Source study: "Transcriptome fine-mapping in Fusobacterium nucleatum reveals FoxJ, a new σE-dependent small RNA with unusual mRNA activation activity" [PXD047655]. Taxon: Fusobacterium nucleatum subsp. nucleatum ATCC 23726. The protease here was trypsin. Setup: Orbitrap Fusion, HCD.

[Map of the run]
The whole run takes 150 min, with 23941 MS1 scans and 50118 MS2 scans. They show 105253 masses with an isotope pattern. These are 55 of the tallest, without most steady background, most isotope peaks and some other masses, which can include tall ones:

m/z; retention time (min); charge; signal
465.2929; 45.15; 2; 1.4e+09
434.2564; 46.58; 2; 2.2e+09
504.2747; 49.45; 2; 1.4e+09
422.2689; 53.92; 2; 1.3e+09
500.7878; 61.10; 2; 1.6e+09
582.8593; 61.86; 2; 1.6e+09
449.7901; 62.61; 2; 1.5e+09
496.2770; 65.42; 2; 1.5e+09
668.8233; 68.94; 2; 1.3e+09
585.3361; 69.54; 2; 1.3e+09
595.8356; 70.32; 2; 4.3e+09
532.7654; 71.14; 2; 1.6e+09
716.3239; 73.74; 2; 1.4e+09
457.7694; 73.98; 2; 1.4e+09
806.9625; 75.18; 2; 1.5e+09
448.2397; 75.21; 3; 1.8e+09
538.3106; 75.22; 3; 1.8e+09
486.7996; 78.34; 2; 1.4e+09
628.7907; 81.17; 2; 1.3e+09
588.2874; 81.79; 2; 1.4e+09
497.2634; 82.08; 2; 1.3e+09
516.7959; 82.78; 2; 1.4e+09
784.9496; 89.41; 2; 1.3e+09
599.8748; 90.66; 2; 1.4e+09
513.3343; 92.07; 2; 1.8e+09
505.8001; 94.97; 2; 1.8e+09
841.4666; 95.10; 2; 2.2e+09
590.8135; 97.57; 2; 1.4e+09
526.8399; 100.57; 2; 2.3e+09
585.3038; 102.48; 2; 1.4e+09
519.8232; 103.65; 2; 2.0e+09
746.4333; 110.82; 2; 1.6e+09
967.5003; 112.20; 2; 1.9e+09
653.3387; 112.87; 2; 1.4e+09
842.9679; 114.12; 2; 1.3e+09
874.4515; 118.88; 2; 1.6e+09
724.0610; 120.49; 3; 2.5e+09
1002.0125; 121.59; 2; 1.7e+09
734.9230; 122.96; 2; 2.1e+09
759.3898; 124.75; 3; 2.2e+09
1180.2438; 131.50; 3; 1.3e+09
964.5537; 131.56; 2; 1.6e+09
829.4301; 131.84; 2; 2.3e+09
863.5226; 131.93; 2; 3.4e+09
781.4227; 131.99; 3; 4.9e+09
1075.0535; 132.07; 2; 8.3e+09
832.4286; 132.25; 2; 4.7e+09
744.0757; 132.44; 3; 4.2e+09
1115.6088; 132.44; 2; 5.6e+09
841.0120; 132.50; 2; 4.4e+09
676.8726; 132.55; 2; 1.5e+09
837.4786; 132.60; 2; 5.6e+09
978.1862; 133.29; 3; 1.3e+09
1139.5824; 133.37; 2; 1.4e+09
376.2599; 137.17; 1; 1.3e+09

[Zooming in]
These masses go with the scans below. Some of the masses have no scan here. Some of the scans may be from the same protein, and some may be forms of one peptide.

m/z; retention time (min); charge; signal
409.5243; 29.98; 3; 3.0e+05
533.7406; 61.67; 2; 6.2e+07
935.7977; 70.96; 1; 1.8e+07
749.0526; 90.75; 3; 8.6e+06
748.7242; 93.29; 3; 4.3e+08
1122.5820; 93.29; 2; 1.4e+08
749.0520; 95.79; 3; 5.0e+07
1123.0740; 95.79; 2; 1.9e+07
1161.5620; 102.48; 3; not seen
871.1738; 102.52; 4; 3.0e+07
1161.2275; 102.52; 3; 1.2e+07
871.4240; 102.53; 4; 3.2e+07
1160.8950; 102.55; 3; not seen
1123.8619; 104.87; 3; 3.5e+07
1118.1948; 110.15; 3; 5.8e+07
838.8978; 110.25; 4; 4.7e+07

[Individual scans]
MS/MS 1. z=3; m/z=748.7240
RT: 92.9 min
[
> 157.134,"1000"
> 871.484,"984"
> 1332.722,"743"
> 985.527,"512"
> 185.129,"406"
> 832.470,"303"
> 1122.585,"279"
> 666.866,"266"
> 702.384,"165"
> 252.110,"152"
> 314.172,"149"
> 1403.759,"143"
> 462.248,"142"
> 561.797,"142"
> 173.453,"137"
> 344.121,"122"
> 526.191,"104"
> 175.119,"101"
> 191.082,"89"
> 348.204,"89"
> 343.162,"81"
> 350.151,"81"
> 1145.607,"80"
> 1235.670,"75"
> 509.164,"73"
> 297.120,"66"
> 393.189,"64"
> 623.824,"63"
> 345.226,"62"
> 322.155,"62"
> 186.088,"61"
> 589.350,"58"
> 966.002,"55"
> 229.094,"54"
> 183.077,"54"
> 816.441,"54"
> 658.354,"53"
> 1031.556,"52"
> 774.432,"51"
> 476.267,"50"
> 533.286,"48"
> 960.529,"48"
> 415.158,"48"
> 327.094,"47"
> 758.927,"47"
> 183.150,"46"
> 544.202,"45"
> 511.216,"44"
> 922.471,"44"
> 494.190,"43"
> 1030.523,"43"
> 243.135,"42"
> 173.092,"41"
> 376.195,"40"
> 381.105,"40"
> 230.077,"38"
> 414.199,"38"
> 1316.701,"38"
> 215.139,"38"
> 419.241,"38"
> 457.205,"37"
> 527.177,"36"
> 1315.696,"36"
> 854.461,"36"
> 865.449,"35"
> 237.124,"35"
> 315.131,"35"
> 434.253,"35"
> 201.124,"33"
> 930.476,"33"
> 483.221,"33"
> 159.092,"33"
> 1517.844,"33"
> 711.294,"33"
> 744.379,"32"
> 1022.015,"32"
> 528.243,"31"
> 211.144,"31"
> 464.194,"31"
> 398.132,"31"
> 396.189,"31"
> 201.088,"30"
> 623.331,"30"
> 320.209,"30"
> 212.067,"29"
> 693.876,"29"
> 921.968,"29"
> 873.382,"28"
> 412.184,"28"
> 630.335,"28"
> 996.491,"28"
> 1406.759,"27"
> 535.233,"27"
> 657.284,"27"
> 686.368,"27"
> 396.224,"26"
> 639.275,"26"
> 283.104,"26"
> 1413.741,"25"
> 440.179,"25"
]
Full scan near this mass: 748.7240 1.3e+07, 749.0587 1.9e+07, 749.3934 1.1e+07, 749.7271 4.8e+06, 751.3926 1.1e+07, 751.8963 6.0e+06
Sequences that fit:
* AIEANNDLAPLHNPANLMGIR (prob. 99%)
Protein: Acetate kinase (ackA, Q8RED7)
Labelled peaks: 175.12: y1 +R, 345.23: y3 +GI, 476.27: y4 +M, 589.35: y5 +L, 774.43: y7 +AN, 871.48: y8 +P, 985.53: y9 +N, 561.80: y10++ +H, 1235.67: y11 +L, 1332.72: y12 +P, 666.87: y12++, 1403.76: y13 +A, 702.38: y13++, 758.93: y14++ +L, 816.44: y15++ +D, 930.48: y17++ +NN, 966.00: y18++ +A, 1030.52: y19++ +E, 185.13: b2 +AI, 314.17: b3 +E, 1122.59: b11, 686.37: y6-NH3, 854.46: y8-NH3, 1315.70: y12-NH3, 658.35: y12-NH3++, 693.88: y13-NH3++, 921.97: y17-NH3++, 1022.02: y19-NH3++, 711.29: b7-NH3, 157.13: a2, 173.09: int. EA-CO, 183.08: int. EA-H2O, 183.15: int. PL-CO, 186.09: int. AN, 201.09: int. EA, 211.14: int. PL, 215.14: int. IE-CO, 229.09: int. NN, 230.08: int. ND, 243.14: int. IE, 252.11: int. HN, 297.12: int. EAN-H2O, 315.13: int. EAN, 343.16: int. NDL, 344.12: int. NND, 348.20: int. PLH, 396.22: int. PANL, 414.20: int. NDLA, 415.16: int. ANND, 419.24: int. APLH, 457.21: int. NNDL, 462.25: int. PLHN, 630.34: int. PLHNPA, 922.47: y17-NH3++ isotope, 1316.70: y12-NH3 isotope
Likely also present: YWNAQPFLVGGSR, charge 2, m/z 747.88; its peaks: 350.15: b2, 376.20: y4, 464.19: b3, 535.23: b4, 832.47: y8, 960.53: y9, 1145.61: y11

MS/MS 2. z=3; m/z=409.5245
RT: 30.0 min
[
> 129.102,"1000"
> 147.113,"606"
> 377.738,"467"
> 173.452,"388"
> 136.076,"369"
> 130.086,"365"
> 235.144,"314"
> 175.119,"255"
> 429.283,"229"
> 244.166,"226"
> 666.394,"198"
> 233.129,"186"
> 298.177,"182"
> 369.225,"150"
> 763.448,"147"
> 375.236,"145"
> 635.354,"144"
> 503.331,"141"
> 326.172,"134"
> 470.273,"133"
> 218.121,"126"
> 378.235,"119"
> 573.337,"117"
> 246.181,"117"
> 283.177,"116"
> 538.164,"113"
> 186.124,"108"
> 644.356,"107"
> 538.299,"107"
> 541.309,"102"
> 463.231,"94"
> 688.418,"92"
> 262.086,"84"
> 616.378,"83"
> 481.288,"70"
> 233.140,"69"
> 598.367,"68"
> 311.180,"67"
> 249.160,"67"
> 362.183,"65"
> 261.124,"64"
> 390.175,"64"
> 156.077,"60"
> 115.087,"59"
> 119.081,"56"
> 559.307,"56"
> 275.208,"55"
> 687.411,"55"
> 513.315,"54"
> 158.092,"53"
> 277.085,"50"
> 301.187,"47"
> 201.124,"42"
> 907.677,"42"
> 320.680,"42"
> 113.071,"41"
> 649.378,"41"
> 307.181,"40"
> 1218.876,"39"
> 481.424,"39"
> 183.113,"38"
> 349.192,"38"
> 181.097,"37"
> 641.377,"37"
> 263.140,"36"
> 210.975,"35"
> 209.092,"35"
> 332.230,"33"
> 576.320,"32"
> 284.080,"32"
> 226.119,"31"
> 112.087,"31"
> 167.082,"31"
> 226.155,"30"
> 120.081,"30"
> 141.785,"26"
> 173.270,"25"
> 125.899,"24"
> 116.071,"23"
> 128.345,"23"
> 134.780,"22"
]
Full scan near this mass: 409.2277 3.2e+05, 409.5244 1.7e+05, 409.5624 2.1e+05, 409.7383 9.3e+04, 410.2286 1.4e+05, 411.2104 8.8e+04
Sequences that fit:
* TC[Carbamidomethyl]M[Oxidation]ELM[Oxidation]PGKK (prob. 99%)
Protein: Acetate kinase (ackA, Q8RED7)
Labelled peaks: 147.11: y1 +K, 275.21: y2 +K, 332.23: y3 +G, 429.28: y4 +P, 576.32: y5 +M[Oxidation], 262.09: b2 +TC[Carbamidomethyl], 538.16: b4 +M[Oxidation]E, 129.10: y1-H2O, 130.09: y1-NH3

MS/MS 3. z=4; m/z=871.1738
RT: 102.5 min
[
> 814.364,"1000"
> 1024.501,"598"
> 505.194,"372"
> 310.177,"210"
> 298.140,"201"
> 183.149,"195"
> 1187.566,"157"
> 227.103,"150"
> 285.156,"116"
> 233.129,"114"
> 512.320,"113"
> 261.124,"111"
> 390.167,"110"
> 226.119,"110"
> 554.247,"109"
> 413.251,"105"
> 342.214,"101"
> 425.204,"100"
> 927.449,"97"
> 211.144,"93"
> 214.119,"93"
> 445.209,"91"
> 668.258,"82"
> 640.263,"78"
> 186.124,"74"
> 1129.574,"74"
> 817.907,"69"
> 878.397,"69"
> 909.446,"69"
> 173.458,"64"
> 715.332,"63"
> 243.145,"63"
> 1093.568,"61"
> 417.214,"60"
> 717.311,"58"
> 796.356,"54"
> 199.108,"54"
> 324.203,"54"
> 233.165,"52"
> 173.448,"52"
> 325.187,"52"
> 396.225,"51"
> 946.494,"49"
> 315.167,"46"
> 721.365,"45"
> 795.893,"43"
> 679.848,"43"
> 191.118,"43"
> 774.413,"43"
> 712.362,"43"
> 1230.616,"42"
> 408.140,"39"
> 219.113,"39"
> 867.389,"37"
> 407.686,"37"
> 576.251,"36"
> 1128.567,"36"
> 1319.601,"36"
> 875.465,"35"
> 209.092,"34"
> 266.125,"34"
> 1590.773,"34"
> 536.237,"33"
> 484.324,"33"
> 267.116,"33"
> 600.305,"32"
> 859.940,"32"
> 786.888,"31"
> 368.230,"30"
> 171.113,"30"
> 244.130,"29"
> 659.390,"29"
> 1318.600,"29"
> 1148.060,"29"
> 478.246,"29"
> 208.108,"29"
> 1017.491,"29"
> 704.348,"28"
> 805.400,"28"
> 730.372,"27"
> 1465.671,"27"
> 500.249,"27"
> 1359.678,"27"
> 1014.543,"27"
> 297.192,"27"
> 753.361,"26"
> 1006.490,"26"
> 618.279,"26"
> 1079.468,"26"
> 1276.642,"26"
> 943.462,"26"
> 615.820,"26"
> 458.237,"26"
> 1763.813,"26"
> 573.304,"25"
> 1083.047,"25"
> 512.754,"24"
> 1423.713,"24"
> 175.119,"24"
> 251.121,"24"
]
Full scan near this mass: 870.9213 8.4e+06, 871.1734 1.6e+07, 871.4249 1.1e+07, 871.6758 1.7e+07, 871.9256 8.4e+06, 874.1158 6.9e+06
Sequences that fit:
* KNVAVFDTAFHQTMKPEAFMYPLPYEDYK with an M+1 precursor (prob. 99%)
Protein: Acetate kinase (ackA, Q8RED7)
Labelled peaks: 310.18: y2 +YK, 425.20: y3 +D, 554.25: y4 +E, 717.31: y5 +Y, 814.36: y6 +P, 407.69: y6++, 927.45: y7 +L, 1024.50: y8 +P, 512.75: y8++, 1187.57: y9 +Y, 1318.60: y10 +M, 1465.67: y11 +F, 243.15: b2 +KN, 342.21: b3 +V, 413.25: b4 +A, 512.32: b5 +V, 659.39: b6 +F, 774.41: b7 +D, 875.47: b8 +T, 946.49: b9 +A, 1093.57: b10 +F, 615.82: b11++ +H, 679.85: b12++ +Q, 730.37: b13++ +T, 1590.77: b14 +M, 795.89: b14++, 859.94: b15++ +K, 536.24: y4-H2O, 796.36: y6-H2O, 909.45: y7-H2O, 1006.49: y8-H2O, 226.12: b2-NH3, 324.20: b3-H2O, 325.19: b3-NH3, 396.23: b4-NH3, 721.37: b13-H2O++, 786.89: b14-H2O++, 484.32: a5, 171.11: int. VA, 183.15: int. PL-CO, 186.12: int. NV-CO, 191.12: int. AF-CO, 199.11: int. PE-CO, 209.09: int. PE-H2O, 211.14: int. PL, 214.12: int. NV, 219.11: int. AF, 227.10: int. PE, 233.13: int. YP-CO, 261.12: int. YP, 266.13: int. HQ, 285.16: int. NVA, 298.14: int. PEA, 390.17: int. PYE, 408.14: int. YED, 445.21: int. PEAF, 505.19: int. PYED, 576.25: int. PEAFM, 600.31: int. PLPYE, 668.26: int. PYEDY, 715.33: int. PLPYED, 1319.60: y10 isotope

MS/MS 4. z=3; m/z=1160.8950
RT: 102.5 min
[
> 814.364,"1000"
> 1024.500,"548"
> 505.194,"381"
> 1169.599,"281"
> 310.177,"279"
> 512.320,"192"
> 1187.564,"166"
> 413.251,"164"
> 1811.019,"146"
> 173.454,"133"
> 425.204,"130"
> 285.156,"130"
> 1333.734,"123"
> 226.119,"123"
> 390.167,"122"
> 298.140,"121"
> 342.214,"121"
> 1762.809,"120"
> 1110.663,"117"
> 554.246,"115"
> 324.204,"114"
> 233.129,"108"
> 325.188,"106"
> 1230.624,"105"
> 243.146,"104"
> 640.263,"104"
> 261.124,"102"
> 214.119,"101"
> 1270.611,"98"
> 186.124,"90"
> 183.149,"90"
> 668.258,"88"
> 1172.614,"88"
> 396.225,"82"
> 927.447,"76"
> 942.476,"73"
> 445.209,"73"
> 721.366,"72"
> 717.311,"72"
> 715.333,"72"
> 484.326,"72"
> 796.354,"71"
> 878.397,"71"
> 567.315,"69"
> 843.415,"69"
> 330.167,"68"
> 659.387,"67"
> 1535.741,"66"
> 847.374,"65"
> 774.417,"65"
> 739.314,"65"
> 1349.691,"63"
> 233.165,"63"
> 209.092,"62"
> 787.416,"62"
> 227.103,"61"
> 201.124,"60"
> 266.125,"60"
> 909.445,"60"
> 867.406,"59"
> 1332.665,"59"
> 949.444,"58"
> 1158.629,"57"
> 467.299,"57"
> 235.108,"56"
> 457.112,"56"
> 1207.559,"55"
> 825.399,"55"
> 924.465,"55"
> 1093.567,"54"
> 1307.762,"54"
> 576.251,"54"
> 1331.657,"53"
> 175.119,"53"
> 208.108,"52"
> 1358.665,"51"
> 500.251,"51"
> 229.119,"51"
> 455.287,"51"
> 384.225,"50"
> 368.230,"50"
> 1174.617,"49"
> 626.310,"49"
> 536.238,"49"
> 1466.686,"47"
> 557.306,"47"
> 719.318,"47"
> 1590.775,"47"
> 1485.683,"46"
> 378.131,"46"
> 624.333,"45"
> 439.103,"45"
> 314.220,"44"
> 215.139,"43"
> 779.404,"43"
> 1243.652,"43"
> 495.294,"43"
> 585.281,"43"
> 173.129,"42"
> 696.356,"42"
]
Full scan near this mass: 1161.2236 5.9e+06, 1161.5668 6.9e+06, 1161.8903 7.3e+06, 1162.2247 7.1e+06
Sequences that fit:
* KNVAVFDTAFHQTMKPEAFMYPLPYEDYK (prob. 99%)
Protein: Acetate kinase (ackA, Q8RED7)
Labelled peaks: 310.18: y2 +YK, 425.20: y3 +D, 554.25: y4 +E, 717.31: y5 +Y, 814.36: y6 +P, 927.45: y7 +L, 1024.50: y8 +P, 1187.56: y9 +Y, 1762.81: y14, 243.15: b2 +KN, 342.21: b3 +V, 413.25: b4 +A, 512.32: b5 +V, 659.39: b6 +F, 774.42: b7 +D, 1093.57: b10 +TAF, 1230.62: b11 +H, 1590.78: b14 +QTM, 536.24: y4-H2O, 796.35: y6-H2O, 585.28: y9-H2O++, 226.12: b2-NH3, 324.20: b3-H2O, 325.19: b3-NH3, 396.23: b4-NH3, 495.29: b5-NH3, 721.37: b13-H2O++, 314.22: a3, 484.33: a5, 186.12: int. NV-CO, 209.09: int. PE-H2O, 214.12: int. NV, 227.10: int. PE, 233.13: int. YP-CO, 261.12: int. YP, 266.13: int. HQ, 285.16: int. NVA, 298.14: int. PEA, 384.23: int. NVAV, 390.17: int. PYE, 445.21: int. PEAF, 505.19: int. PYED, 576.25: int. PEAFM, 668.26: int. PYEDY, 715.33: int. PLPYED, 739.31: int. PEAFMY

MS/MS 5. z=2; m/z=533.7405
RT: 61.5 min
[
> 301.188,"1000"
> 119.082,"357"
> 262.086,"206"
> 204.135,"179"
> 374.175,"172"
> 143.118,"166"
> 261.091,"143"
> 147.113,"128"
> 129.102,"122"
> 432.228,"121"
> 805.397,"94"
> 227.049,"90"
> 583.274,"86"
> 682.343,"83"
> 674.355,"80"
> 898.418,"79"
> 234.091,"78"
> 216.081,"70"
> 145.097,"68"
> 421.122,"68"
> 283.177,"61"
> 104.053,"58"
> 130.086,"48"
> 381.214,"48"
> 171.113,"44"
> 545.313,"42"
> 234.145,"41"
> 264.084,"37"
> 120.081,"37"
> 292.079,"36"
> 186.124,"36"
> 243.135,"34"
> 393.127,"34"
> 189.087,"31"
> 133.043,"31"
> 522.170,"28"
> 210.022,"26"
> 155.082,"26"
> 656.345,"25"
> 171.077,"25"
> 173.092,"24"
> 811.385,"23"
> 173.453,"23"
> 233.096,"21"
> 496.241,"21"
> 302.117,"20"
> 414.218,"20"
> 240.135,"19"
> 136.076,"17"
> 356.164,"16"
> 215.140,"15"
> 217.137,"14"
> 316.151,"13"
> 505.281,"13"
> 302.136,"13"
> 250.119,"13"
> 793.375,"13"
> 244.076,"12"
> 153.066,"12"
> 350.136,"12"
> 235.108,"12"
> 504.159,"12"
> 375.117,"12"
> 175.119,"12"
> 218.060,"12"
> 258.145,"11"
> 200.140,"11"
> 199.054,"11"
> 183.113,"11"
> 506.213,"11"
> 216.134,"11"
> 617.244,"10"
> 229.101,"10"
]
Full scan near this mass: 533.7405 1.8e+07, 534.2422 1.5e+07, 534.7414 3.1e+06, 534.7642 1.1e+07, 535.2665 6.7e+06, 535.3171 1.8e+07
Sequences that fit:
* TC[Carbamidomethyl]MELMPGK (prob. 99%)
Protein: Acetate kinase (ackA, Q8RED7)
Labelled peaks: 147.11: y1 +K, 204.14: y2 +G, 301.19: y3 +P, 432.23: y4 +M, 545.31: y5 +L, 674.36: y6 +E, 805.40: y7 +M, 262.09: b2 +TC[Carbamidomethyl], 393.13: b3 +M, 522.17: b4 +E, 129.10: y1-H2O, 130.09: y1-NH3, 186.12: y2-H2O, 283.18: y3-H2O, 414.22: y4-H2O, 656.35: y6-H2O, 244.08: b2-H2O, 375.12: b3-H2O, 504.16: b4-H2O, 617.24: b5-H2O, 234.09: a2, 155.08: int. PG, 215.14: int. EL-CO, 229.10: int. MP, 233.10: int. ME-CO, 243.14: int. EL, 261.09: int. ME, 264.08: int. C[Carbamidomethyl]M-CO, 292.08: int. C[Carbamidomethyl]M, 356.16: int. MEL-H2O, 374.18: int. MEL, 421.12: int. C[Carbamidomethyl]ME, 104.05: imm M, 133.04: imm C(cam)

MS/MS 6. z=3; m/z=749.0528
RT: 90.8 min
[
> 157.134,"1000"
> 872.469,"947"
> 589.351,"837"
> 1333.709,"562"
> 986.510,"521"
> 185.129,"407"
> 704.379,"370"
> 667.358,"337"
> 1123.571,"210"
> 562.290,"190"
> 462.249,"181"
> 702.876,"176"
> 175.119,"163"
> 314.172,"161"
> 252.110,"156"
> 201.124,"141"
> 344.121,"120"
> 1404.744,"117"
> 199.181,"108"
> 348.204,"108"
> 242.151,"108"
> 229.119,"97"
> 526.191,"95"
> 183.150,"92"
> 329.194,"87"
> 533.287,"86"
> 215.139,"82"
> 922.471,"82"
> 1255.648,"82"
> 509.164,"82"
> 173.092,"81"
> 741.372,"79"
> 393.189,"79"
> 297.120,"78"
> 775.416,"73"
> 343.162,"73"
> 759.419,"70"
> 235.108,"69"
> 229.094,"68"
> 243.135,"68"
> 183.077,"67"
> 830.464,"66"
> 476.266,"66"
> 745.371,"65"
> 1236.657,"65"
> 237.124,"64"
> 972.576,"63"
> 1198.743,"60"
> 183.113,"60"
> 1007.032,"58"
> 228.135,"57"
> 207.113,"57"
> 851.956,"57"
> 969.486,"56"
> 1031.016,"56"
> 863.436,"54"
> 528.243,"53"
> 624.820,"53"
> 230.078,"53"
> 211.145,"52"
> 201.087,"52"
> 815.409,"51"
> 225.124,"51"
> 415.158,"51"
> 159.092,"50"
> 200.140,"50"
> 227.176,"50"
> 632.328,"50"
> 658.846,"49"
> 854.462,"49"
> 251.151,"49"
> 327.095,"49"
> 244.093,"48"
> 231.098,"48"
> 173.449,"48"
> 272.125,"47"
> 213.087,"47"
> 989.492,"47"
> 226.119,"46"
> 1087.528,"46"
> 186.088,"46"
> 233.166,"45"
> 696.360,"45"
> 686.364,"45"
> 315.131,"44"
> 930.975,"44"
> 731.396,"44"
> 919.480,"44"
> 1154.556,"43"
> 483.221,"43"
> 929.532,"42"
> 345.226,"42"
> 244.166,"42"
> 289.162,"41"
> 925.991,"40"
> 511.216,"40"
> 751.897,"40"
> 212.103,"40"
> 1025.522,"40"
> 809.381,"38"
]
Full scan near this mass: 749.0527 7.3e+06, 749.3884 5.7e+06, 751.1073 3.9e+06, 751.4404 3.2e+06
Against scan 1, the neutral mass is about 0.99 Da heavier. Shared peaks include that scan's b2, b3, y1, y3, y4 and y5. Moved by the same mass, divided by the ion's charge: scan 1's y7 to 775.42, y8 to 872.47, y9 to 986.51, y10++ to 562.29, y11 to 1236.66.
Sequences that fit:
* AIEANNDLAPLHNPAN[Deamidated]LMGIR (prob. 99%)
Protein: Acetate kinase (ackA, Q8RED7)
Labelled peaks: 175.12: y1 +R, 345.23: y3 +GI, 476.27: y4 +M, 589.35: y5 +L, 704.38: y6 +N[Deamidated], 775.42: y7 +A, 872.47: y8 +P, 986.51: y9 +N, 1123.57: y10 +H, 562.29: y10++, 1236.66: y11 +L, 1333.71: y12 +P, 667.36: y12++, 1404.74: y13 +A, 702.88: y13++, 759.42: y14++ +L, 930.98: y17++ +NND, 1031.02: y19++ +EA, 185.13: b2 +AI, 314.17: b3 +E, 969.49: y9-NH3, 658.85: y12-NH3++, 922.47: y17-NH3++, 157.13: a2, 173.09: int. EA-CO, 183.08: int. EA-H2O, 183.15: int. PL-CO, 186.09: int. AN, 201.09: int. EA, 201.12: int. DL-CO, 211.15: int. PL, 212.10: int. NP, 215.14: int. IE-CO, 225.12: int. IE-H2O, 229.09: int. NN, 229.12: int. DL, 230.08: int. ND, 243.14: int. IE, 251.15: int. LH, 252.11: int. HN, 297.12: int. EAN-H2O, 315.13: int. EAN, 343.16: int. NDL, 344.12: int. NND, 348.20: int. PLH, 415.16: int. ANND, 462.25: int. PLHN

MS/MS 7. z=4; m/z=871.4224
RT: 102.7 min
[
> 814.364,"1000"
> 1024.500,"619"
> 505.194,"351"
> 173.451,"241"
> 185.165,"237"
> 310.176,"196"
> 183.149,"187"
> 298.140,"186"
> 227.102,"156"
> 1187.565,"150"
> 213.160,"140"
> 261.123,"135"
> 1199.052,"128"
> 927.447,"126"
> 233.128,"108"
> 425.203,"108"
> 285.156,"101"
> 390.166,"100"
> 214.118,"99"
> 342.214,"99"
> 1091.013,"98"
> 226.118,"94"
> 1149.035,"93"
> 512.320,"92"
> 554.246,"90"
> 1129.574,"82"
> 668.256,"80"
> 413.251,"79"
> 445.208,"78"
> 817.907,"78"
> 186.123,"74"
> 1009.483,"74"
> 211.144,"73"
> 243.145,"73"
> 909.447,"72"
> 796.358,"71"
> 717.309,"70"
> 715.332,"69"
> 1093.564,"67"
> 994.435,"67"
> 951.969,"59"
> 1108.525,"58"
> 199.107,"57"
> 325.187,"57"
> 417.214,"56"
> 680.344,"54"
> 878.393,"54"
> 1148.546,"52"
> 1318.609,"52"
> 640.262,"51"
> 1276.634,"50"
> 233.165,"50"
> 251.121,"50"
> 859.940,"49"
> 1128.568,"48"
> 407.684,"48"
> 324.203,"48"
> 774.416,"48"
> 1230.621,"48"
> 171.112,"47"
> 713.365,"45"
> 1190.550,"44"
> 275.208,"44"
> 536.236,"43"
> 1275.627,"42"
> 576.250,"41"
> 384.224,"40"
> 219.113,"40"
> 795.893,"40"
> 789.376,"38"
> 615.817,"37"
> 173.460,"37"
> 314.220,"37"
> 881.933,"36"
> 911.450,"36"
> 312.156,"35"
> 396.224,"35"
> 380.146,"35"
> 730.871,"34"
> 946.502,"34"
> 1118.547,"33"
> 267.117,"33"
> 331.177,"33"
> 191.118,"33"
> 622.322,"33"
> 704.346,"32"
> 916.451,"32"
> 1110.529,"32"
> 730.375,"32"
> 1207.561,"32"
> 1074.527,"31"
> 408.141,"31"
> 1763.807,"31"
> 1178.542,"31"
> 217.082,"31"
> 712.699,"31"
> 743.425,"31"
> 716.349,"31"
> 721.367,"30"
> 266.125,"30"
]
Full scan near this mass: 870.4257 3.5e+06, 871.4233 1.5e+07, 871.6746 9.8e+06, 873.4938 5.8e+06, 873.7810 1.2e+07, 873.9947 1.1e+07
Sequences that fit:
* KNVAVFDTAFHQTMKPEAFMYPLPYEDYK with an M+2 precursor (prob. 99%)
Protein: Acetate kinase (ackA, Q8RED7)
Labelled peaks: 310.18: y2 +YK, 425.20: y3 +D, 554.25: y4 +E, 717.31: y5 +Y, 814.36: y6 +P, 407.68: y6++, 927.45: y7 +L, 1024.50: y8 +P, 1187.57: y9 +Y, 1318.61: y10 +M, 243.15: b2 +KN, 342.21: b3 +V, 413.25: b4 +A, 512.32: b5 +V, 774.42: b7 +FD, 946.50: b9 +TA, 1093.56: b10 +F, 1230.62: b11 +H, 615.82: b11++, 730.38: b13++ +QT, 795.89: b14++ +M, 859.94: b15++ +K, 536.24: y4-H2O, 796.36: y6-H2O, 226.12: b2-NH3, 324.20: b3-H2O, 325.19: b3-NH3, 396.22: b4-NH3, 721.37: b13-H2O++, 314.22: a3, 171.11: int. VA, 183.15: int. PL-CO, 186.12: int. NV-CO, 191.12: int. AF-CO, 199.11: int. PE-CO, 211.14: int. PL, 214.12: int. NV, 217.08: int. DT, 219.11: int. AF, 227.10: int. PE, 233.13: int. YP-CO, 261.12: int. YP, 266.13: int. HQ, 285.16: int. NVA, 298.14: int. PEA, 384.22: int. NVAV, 390.17: int. PYE, 408.14: int. YED, 445.21: int. PEAF, 505.19: int. PYED, 576.25: int. PEAFM, 668.26: int. PYEDY, 715.33: int. PLPYED, 730.87: b13++ isotope

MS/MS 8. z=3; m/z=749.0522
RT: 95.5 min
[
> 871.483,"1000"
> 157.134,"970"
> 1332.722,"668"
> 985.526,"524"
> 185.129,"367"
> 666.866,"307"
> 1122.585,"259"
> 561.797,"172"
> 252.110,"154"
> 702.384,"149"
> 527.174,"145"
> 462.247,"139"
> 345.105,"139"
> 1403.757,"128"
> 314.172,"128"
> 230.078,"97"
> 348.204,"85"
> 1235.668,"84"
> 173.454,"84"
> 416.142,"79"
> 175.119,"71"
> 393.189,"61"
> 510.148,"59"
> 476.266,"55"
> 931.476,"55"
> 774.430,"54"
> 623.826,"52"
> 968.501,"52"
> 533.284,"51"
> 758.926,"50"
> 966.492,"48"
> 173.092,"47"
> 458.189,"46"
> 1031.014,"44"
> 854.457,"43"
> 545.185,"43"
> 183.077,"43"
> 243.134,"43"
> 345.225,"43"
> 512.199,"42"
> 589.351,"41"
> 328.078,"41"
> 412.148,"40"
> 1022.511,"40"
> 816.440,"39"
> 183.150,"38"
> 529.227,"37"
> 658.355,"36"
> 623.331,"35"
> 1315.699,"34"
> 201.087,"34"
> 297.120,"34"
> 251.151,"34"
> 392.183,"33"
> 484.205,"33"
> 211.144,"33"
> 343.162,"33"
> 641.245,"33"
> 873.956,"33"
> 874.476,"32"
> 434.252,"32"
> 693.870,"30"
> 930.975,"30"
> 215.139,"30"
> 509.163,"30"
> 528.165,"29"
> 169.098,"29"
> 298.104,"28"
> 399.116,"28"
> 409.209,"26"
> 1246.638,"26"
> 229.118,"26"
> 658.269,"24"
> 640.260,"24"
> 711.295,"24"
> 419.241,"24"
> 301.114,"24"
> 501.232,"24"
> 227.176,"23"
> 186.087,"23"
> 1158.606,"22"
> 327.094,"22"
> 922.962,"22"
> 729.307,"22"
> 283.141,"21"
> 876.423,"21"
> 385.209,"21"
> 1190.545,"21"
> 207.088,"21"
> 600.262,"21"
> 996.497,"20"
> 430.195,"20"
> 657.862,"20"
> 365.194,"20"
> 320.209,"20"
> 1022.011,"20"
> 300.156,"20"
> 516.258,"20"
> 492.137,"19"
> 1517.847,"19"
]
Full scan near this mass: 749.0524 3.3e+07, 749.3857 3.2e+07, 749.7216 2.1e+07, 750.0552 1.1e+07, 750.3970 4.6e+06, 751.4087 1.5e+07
Same precursor as scan 6, but 5 min later. A modification may sit on another residue here, which would move the fragments between the two sites. Shared peaks include scan 6's b2, b3, y1, y3, y4, y5, y17++ and y19++.
Sequences that fit:
* AIEANN[Deamidated]DLAPLHNPANLMGIR (prob. 90%)
* AIEAN[Deamidated]NDLAPLHNPANLMGIR (prob. 10%)
Protein: Acetate kinase (ackA, Q8RED7)
Labelled peaks for the first candidate: 175.12: y1 +R, 345.23: y3 +GI, 476.27: y4 +M, 589.35: y5 +L, 774.43: y7 +AN, 871.48: y8 +P, 985.53: y9 +N, 1122.59: y10 +H, 561.80: y10++, 1235.67: y11 +L, 1332.72: y12 +P, 666.87: y12++, 1403.76: y13 +A, 702.38: y13++, 758.93: y14++ +L, 816.44: y15++ +D, 873.96: y16++ +N[Deamidated], 930.98: y17++ +N, 966.49: y18++ +A, 1031.01: y19++ +E, 185.13: b2 +AI, 314.17: b3 +E, 385.21: b4 +A, 729.31: b7 +NN[Deamidated]D, 854.46: y8-NH3, 968.50: y9-NH3, 1315.70: y12-NH3, 658.36: y12-NH3++, 693.87: y13-NH3++, 1022.01: y19-H2O++, 1022.51: y19-NH3++, 711.30: b7-H2O, 157.13: a2, 169.10: int. AP, 173.09: int. EA-CO, 183.08: int. EA-H2O, 183.15: int. PL-CO, 186.09: int. AN, 201.09: int. EA, 211.14: int. PL, 215.14: int. IE-CO, 229.12: int. DL, 230.08: int. NN[Deamidated], 243.13: int. IE, 251.15: int. LH, 252.11: int. HN, 283.14: int. NPA, 300.16: int. DLA, 301.11: int. ANN[Deamidated], 345.11: int. NN[Deamidated]D, 348.20: int. PLH, 365.19: int. LHN, 416.14: int. ANN[Deamidated]D, 419.24: int. APLH, 458.19: int. NN[Deamidated]DL, 462.25: int. PLHN, 931.48: y17++ isotope

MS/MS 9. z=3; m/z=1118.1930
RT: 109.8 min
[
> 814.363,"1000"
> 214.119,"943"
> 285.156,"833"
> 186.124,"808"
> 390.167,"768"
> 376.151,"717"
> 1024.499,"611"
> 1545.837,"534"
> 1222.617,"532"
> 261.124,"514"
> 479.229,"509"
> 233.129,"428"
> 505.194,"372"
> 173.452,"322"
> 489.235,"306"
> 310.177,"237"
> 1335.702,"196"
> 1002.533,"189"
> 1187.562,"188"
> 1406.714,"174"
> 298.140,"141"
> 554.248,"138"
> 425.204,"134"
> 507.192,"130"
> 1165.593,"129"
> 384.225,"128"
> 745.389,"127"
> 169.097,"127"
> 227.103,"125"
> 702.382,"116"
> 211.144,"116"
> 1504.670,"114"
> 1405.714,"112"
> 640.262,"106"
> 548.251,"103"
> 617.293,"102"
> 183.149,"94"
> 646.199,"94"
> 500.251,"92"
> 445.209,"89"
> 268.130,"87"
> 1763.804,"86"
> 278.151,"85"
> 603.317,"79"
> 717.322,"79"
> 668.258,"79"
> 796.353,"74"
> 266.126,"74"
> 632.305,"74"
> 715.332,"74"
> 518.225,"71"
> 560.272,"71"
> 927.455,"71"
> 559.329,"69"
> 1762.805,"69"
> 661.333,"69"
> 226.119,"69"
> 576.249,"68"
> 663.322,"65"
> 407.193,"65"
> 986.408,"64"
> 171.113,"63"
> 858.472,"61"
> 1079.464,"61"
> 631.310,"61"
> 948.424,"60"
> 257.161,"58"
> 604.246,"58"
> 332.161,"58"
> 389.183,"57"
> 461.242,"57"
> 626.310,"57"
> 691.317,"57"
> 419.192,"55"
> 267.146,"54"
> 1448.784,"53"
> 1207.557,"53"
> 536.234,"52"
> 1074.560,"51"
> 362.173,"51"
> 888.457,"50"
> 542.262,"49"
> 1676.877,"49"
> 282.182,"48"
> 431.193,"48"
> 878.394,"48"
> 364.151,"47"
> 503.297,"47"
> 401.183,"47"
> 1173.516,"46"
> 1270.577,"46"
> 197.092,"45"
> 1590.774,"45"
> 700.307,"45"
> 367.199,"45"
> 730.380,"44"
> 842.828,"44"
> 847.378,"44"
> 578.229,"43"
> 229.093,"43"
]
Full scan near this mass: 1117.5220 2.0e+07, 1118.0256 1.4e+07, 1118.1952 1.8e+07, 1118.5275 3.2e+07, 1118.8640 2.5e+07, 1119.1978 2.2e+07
Compared with scan 4, this peptide measures about 128.11 Da lighter. The peaks in common include that scan's y2, y3, y4, y6, y7, y8, y9 and y14.
Sequences that fit:
* NVAVFDTAFHQTMKPEAFMYPLPYEDYK (prob. 90%)
Protein: Acetate kinase (ackA, Q8RED7)
Labelled peaks: 310.18: y2 +YK, 425.20: y3 +D, 554.25: y4 +E, 814.36: y6 +PY, 927.46: y7 +L, 1024.50: y8 +P, 1187.56: y9 +Y, 1762.81: y14, 214.12: b2 +NV, 285.16: b3 +A, 384.23: b4 +V, 1590.77: b14, 407.19: y3-H2O, 536.23: y4-H2O, 796.35: y6-H2O, 197.09: b2-NH3, 267.15: b3-H2O, 268.13: b3-NH3, 367.20: b4-NH3, 186.12: a2, 257.16: a3, 298.14: int. PEA, 362.17: int. VFD, 364.15: int. FDT, 390.17: int. PYE, 445.21: int. PEAF, 505.19: int. PYED, 576.25: int. PEAFM, 668.26: int. PYEDY, 715.33: int. PLPYED, 1763.80: y14 isotope

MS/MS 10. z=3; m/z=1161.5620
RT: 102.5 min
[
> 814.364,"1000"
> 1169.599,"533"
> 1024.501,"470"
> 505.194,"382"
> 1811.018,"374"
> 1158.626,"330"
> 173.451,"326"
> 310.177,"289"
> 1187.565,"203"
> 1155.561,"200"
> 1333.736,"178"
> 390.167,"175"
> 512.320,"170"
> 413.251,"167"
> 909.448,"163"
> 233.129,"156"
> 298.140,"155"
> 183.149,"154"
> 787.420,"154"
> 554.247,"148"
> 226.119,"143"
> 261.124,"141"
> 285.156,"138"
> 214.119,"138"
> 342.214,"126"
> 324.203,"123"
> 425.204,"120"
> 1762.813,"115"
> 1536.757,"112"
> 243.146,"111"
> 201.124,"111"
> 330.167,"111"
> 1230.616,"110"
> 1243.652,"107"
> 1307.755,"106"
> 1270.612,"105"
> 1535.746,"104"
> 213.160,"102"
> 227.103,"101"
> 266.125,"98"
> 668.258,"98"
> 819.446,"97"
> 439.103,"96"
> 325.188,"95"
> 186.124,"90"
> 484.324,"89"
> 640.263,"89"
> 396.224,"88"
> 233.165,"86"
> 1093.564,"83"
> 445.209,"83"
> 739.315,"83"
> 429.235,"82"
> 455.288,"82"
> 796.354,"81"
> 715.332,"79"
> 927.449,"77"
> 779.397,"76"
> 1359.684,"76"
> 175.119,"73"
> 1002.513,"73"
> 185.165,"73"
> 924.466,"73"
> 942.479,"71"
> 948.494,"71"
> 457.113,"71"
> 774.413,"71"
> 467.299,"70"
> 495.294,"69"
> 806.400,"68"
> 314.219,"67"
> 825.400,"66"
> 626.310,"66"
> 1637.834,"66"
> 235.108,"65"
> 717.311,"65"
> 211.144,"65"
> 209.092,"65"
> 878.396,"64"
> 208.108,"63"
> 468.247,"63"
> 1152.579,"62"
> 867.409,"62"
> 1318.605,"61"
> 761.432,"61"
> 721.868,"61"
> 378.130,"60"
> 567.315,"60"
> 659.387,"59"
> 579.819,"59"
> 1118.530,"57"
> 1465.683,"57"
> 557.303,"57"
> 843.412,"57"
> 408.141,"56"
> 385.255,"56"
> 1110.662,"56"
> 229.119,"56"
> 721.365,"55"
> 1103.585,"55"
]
Sequences that fit:
* KNVAVFDTAFHQTMKPEAFMYPLPYEDYK with an M+2 precursor (prob. 90%)
* KNVAVFDTAFHQ[Deamidated]TMKPEAFMYPLPYEDYK with an M+1 precursor (prob. 5%)
Protein: Acetate kinase (ackA, Q8RED7)
Labelled peaks for the first candidate: 310.18: y2 +YK, 425.20: y3 +D, 554.25: y4 +E, 717.31: y5 +Y, 814.36: y6 +P, 927.45: y7 +L, 1024.50: y8 +P, 1187.57: y9 +Y, 1318.61: y10 +M, 1465.68: y11 +F, 1762.81: y14 +PEA, 243.15: b2 +KN, 342.21: b3 +V, 413.25: b4 +A, 512.32: b5 +V, 659.39: b6 +F, 774.41: b7 +D, 1093.56: b10 +TAF, 796.35: y6-H2O, 226.12: b2-NH3, 324.20: b3-H2O, 325.19: b3-NH3, 396.22: b4-NH3, 495.29: b5-NH3, 429.24: b8-H2O++, 721.37: b13-H2O++, 314.22: a3, 385.26: a4, 484.32: a5, 285.16: int. NVA, 298.14: int. PEA, 390.17: int. PYE, 408.14: int. YED, 445.21: int. PEAF, 505.19: int. PYED, 668.26: int. PYEDY, 715.33: int. PLPYED, 739.32: int. PEAFMY, 721.87: b13-H2O++ isotope

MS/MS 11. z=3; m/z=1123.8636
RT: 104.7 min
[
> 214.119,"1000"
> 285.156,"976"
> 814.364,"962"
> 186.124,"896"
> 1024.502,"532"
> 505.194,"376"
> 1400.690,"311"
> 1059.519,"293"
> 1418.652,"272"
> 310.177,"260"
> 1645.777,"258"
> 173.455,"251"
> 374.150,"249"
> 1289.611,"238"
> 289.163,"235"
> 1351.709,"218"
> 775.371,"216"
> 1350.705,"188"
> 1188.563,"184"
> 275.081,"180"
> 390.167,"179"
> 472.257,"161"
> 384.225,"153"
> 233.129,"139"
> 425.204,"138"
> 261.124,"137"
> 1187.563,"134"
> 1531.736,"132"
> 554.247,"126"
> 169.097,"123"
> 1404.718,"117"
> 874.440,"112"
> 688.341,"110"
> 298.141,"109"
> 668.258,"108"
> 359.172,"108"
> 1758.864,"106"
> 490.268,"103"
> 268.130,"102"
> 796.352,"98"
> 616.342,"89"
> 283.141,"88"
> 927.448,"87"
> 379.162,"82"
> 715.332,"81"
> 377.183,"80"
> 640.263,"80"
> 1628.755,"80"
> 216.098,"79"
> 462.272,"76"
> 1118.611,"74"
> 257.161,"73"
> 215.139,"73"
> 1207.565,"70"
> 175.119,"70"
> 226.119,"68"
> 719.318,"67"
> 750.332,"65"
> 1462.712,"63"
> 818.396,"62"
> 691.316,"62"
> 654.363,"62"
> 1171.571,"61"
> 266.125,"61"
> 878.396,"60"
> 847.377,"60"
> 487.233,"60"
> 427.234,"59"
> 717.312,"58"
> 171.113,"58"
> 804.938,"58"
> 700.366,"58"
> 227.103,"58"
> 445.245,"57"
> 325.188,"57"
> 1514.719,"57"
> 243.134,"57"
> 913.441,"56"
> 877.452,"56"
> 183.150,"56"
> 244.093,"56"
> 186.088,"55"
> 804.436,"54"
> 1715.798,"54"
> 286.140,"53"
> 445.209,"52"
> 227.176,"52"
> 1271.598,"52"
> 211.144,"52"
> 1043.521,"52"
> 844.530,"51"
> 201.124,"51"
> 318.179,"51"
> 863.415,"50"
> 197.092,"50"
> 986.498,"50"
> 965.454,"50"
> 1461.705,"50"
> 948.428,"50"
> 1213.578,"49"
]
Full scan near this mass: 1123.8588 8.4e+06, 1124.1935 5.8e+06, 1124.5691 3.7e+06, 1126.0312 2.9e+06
Sequences that fit:
* NVAVFDTAFHQTMKPEAFM[Oxidation]YPLPYEDYK with an M+1 precursor (prob. 55%)
* NVAVFDTAFHQTM[Oxidation]KPEAFMYPLPYEDYK with an M+1 precursor (prob. 35%)
Protein: Acetate kinase (ackA, Q8RED7)
Labelled peaks for the first candidate: 310.18: y2 +YK, 425.20: y3 +D, 554.25: y4 +E, 717.31: y5 +Y, 814.36: y6 +P, 927.45: y7 +L, 1024.50: y8 +P, 1187.56: y9 +Y, 214.12: b2 +NV, 285.16: b3 +A, 384.23: b4 +V, 796.35: y6-H2O, 197.09: b2-NH3, 268.13: b3-NH3, 186.12: a2, 257.16: a3, 171.11: int. VA, 183.15: int. PL-CO, 211.14: int. PL, 227.10: int. PE, 233.13: int. YP-CO, 261.12: int. YP, 266.13: int. HQ, 298.14: int. PEA, 318.18: int. AVF, 390.17: int. PYE, 445.21: int. PEAF, 505.19: int. PYED, 668.26: int. PYEDY, 715.33: int. PLPYED, 1188.56: y9 isotope

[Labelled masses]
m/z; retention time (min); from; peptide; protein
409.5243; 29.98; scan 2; TC[Carbamidomethyl]M[Oxidation]ELM[Oxidation]PGKK; ackA
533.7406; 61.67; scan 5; TC[Carbamidomethyl]MELMPGK; ackA
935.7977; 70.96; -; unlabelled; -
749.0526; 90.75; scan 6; AIEANNDLAPLHNPAN[Deamidated]LMGIR; ackA
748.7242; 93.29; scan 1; AIEANNDLAPLHNPANLMGIR; ackA
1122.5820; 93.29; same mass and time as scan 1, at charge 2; AIEANNDLAPLHNPANLMGIR; ackA
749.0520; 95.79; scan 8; AIEANN[Deamidated]DLAPLHNPANLMGIR (site uncertain); ackA
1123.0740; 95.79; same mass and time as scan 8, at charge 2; AIEANN[Deamidated]DLAPLHNPANLMGIR (site uncertain); ackA
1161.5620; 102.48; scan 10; KNVAVFDTAFHQTMKPEAFMYPLPYEDYK with an M+2 precursor; ackA
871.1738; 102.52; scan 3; KNVAVFDTAFHQTMKPEAFMYPLPYEDYK with an M+1 precursor; ackA
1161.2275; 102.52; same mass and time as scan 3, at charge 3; KNVAVFDTAFHQTMKPEAFMYPLPYEDYK with an M+1 precursor; ackA
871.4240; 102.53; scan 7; KNVAVFDTAFHQTMKPEAFMYPLPYEDYK with an M+2 precursor; ackA
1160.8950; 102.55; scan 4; KNVAVFDTAFHQTMKPEAFMYPLPYEDYK; ackA
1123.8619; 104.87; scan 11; NVAVFDTAFHQTMKPEAFM[Oxidation]YPLPYEDYK with an M+1 precursor (site uncertain); ackA
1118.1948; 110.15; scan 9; NVAVFDTAFHQTMKPEAFMYPLPYEDYK; ackA
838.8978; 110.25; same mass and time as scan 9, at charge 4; NVAVFDTAFHQTMKPEAFMYPLPYEDYK; ackA

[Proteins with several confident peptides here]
- Scans 1, 2, 3, 4, 5, 6, 7, 8, 9, 10 and 11: 5 peptides of Acetate kinase (ackA, Q8RED7). These scans cover residues 113-171 of its 398 residues.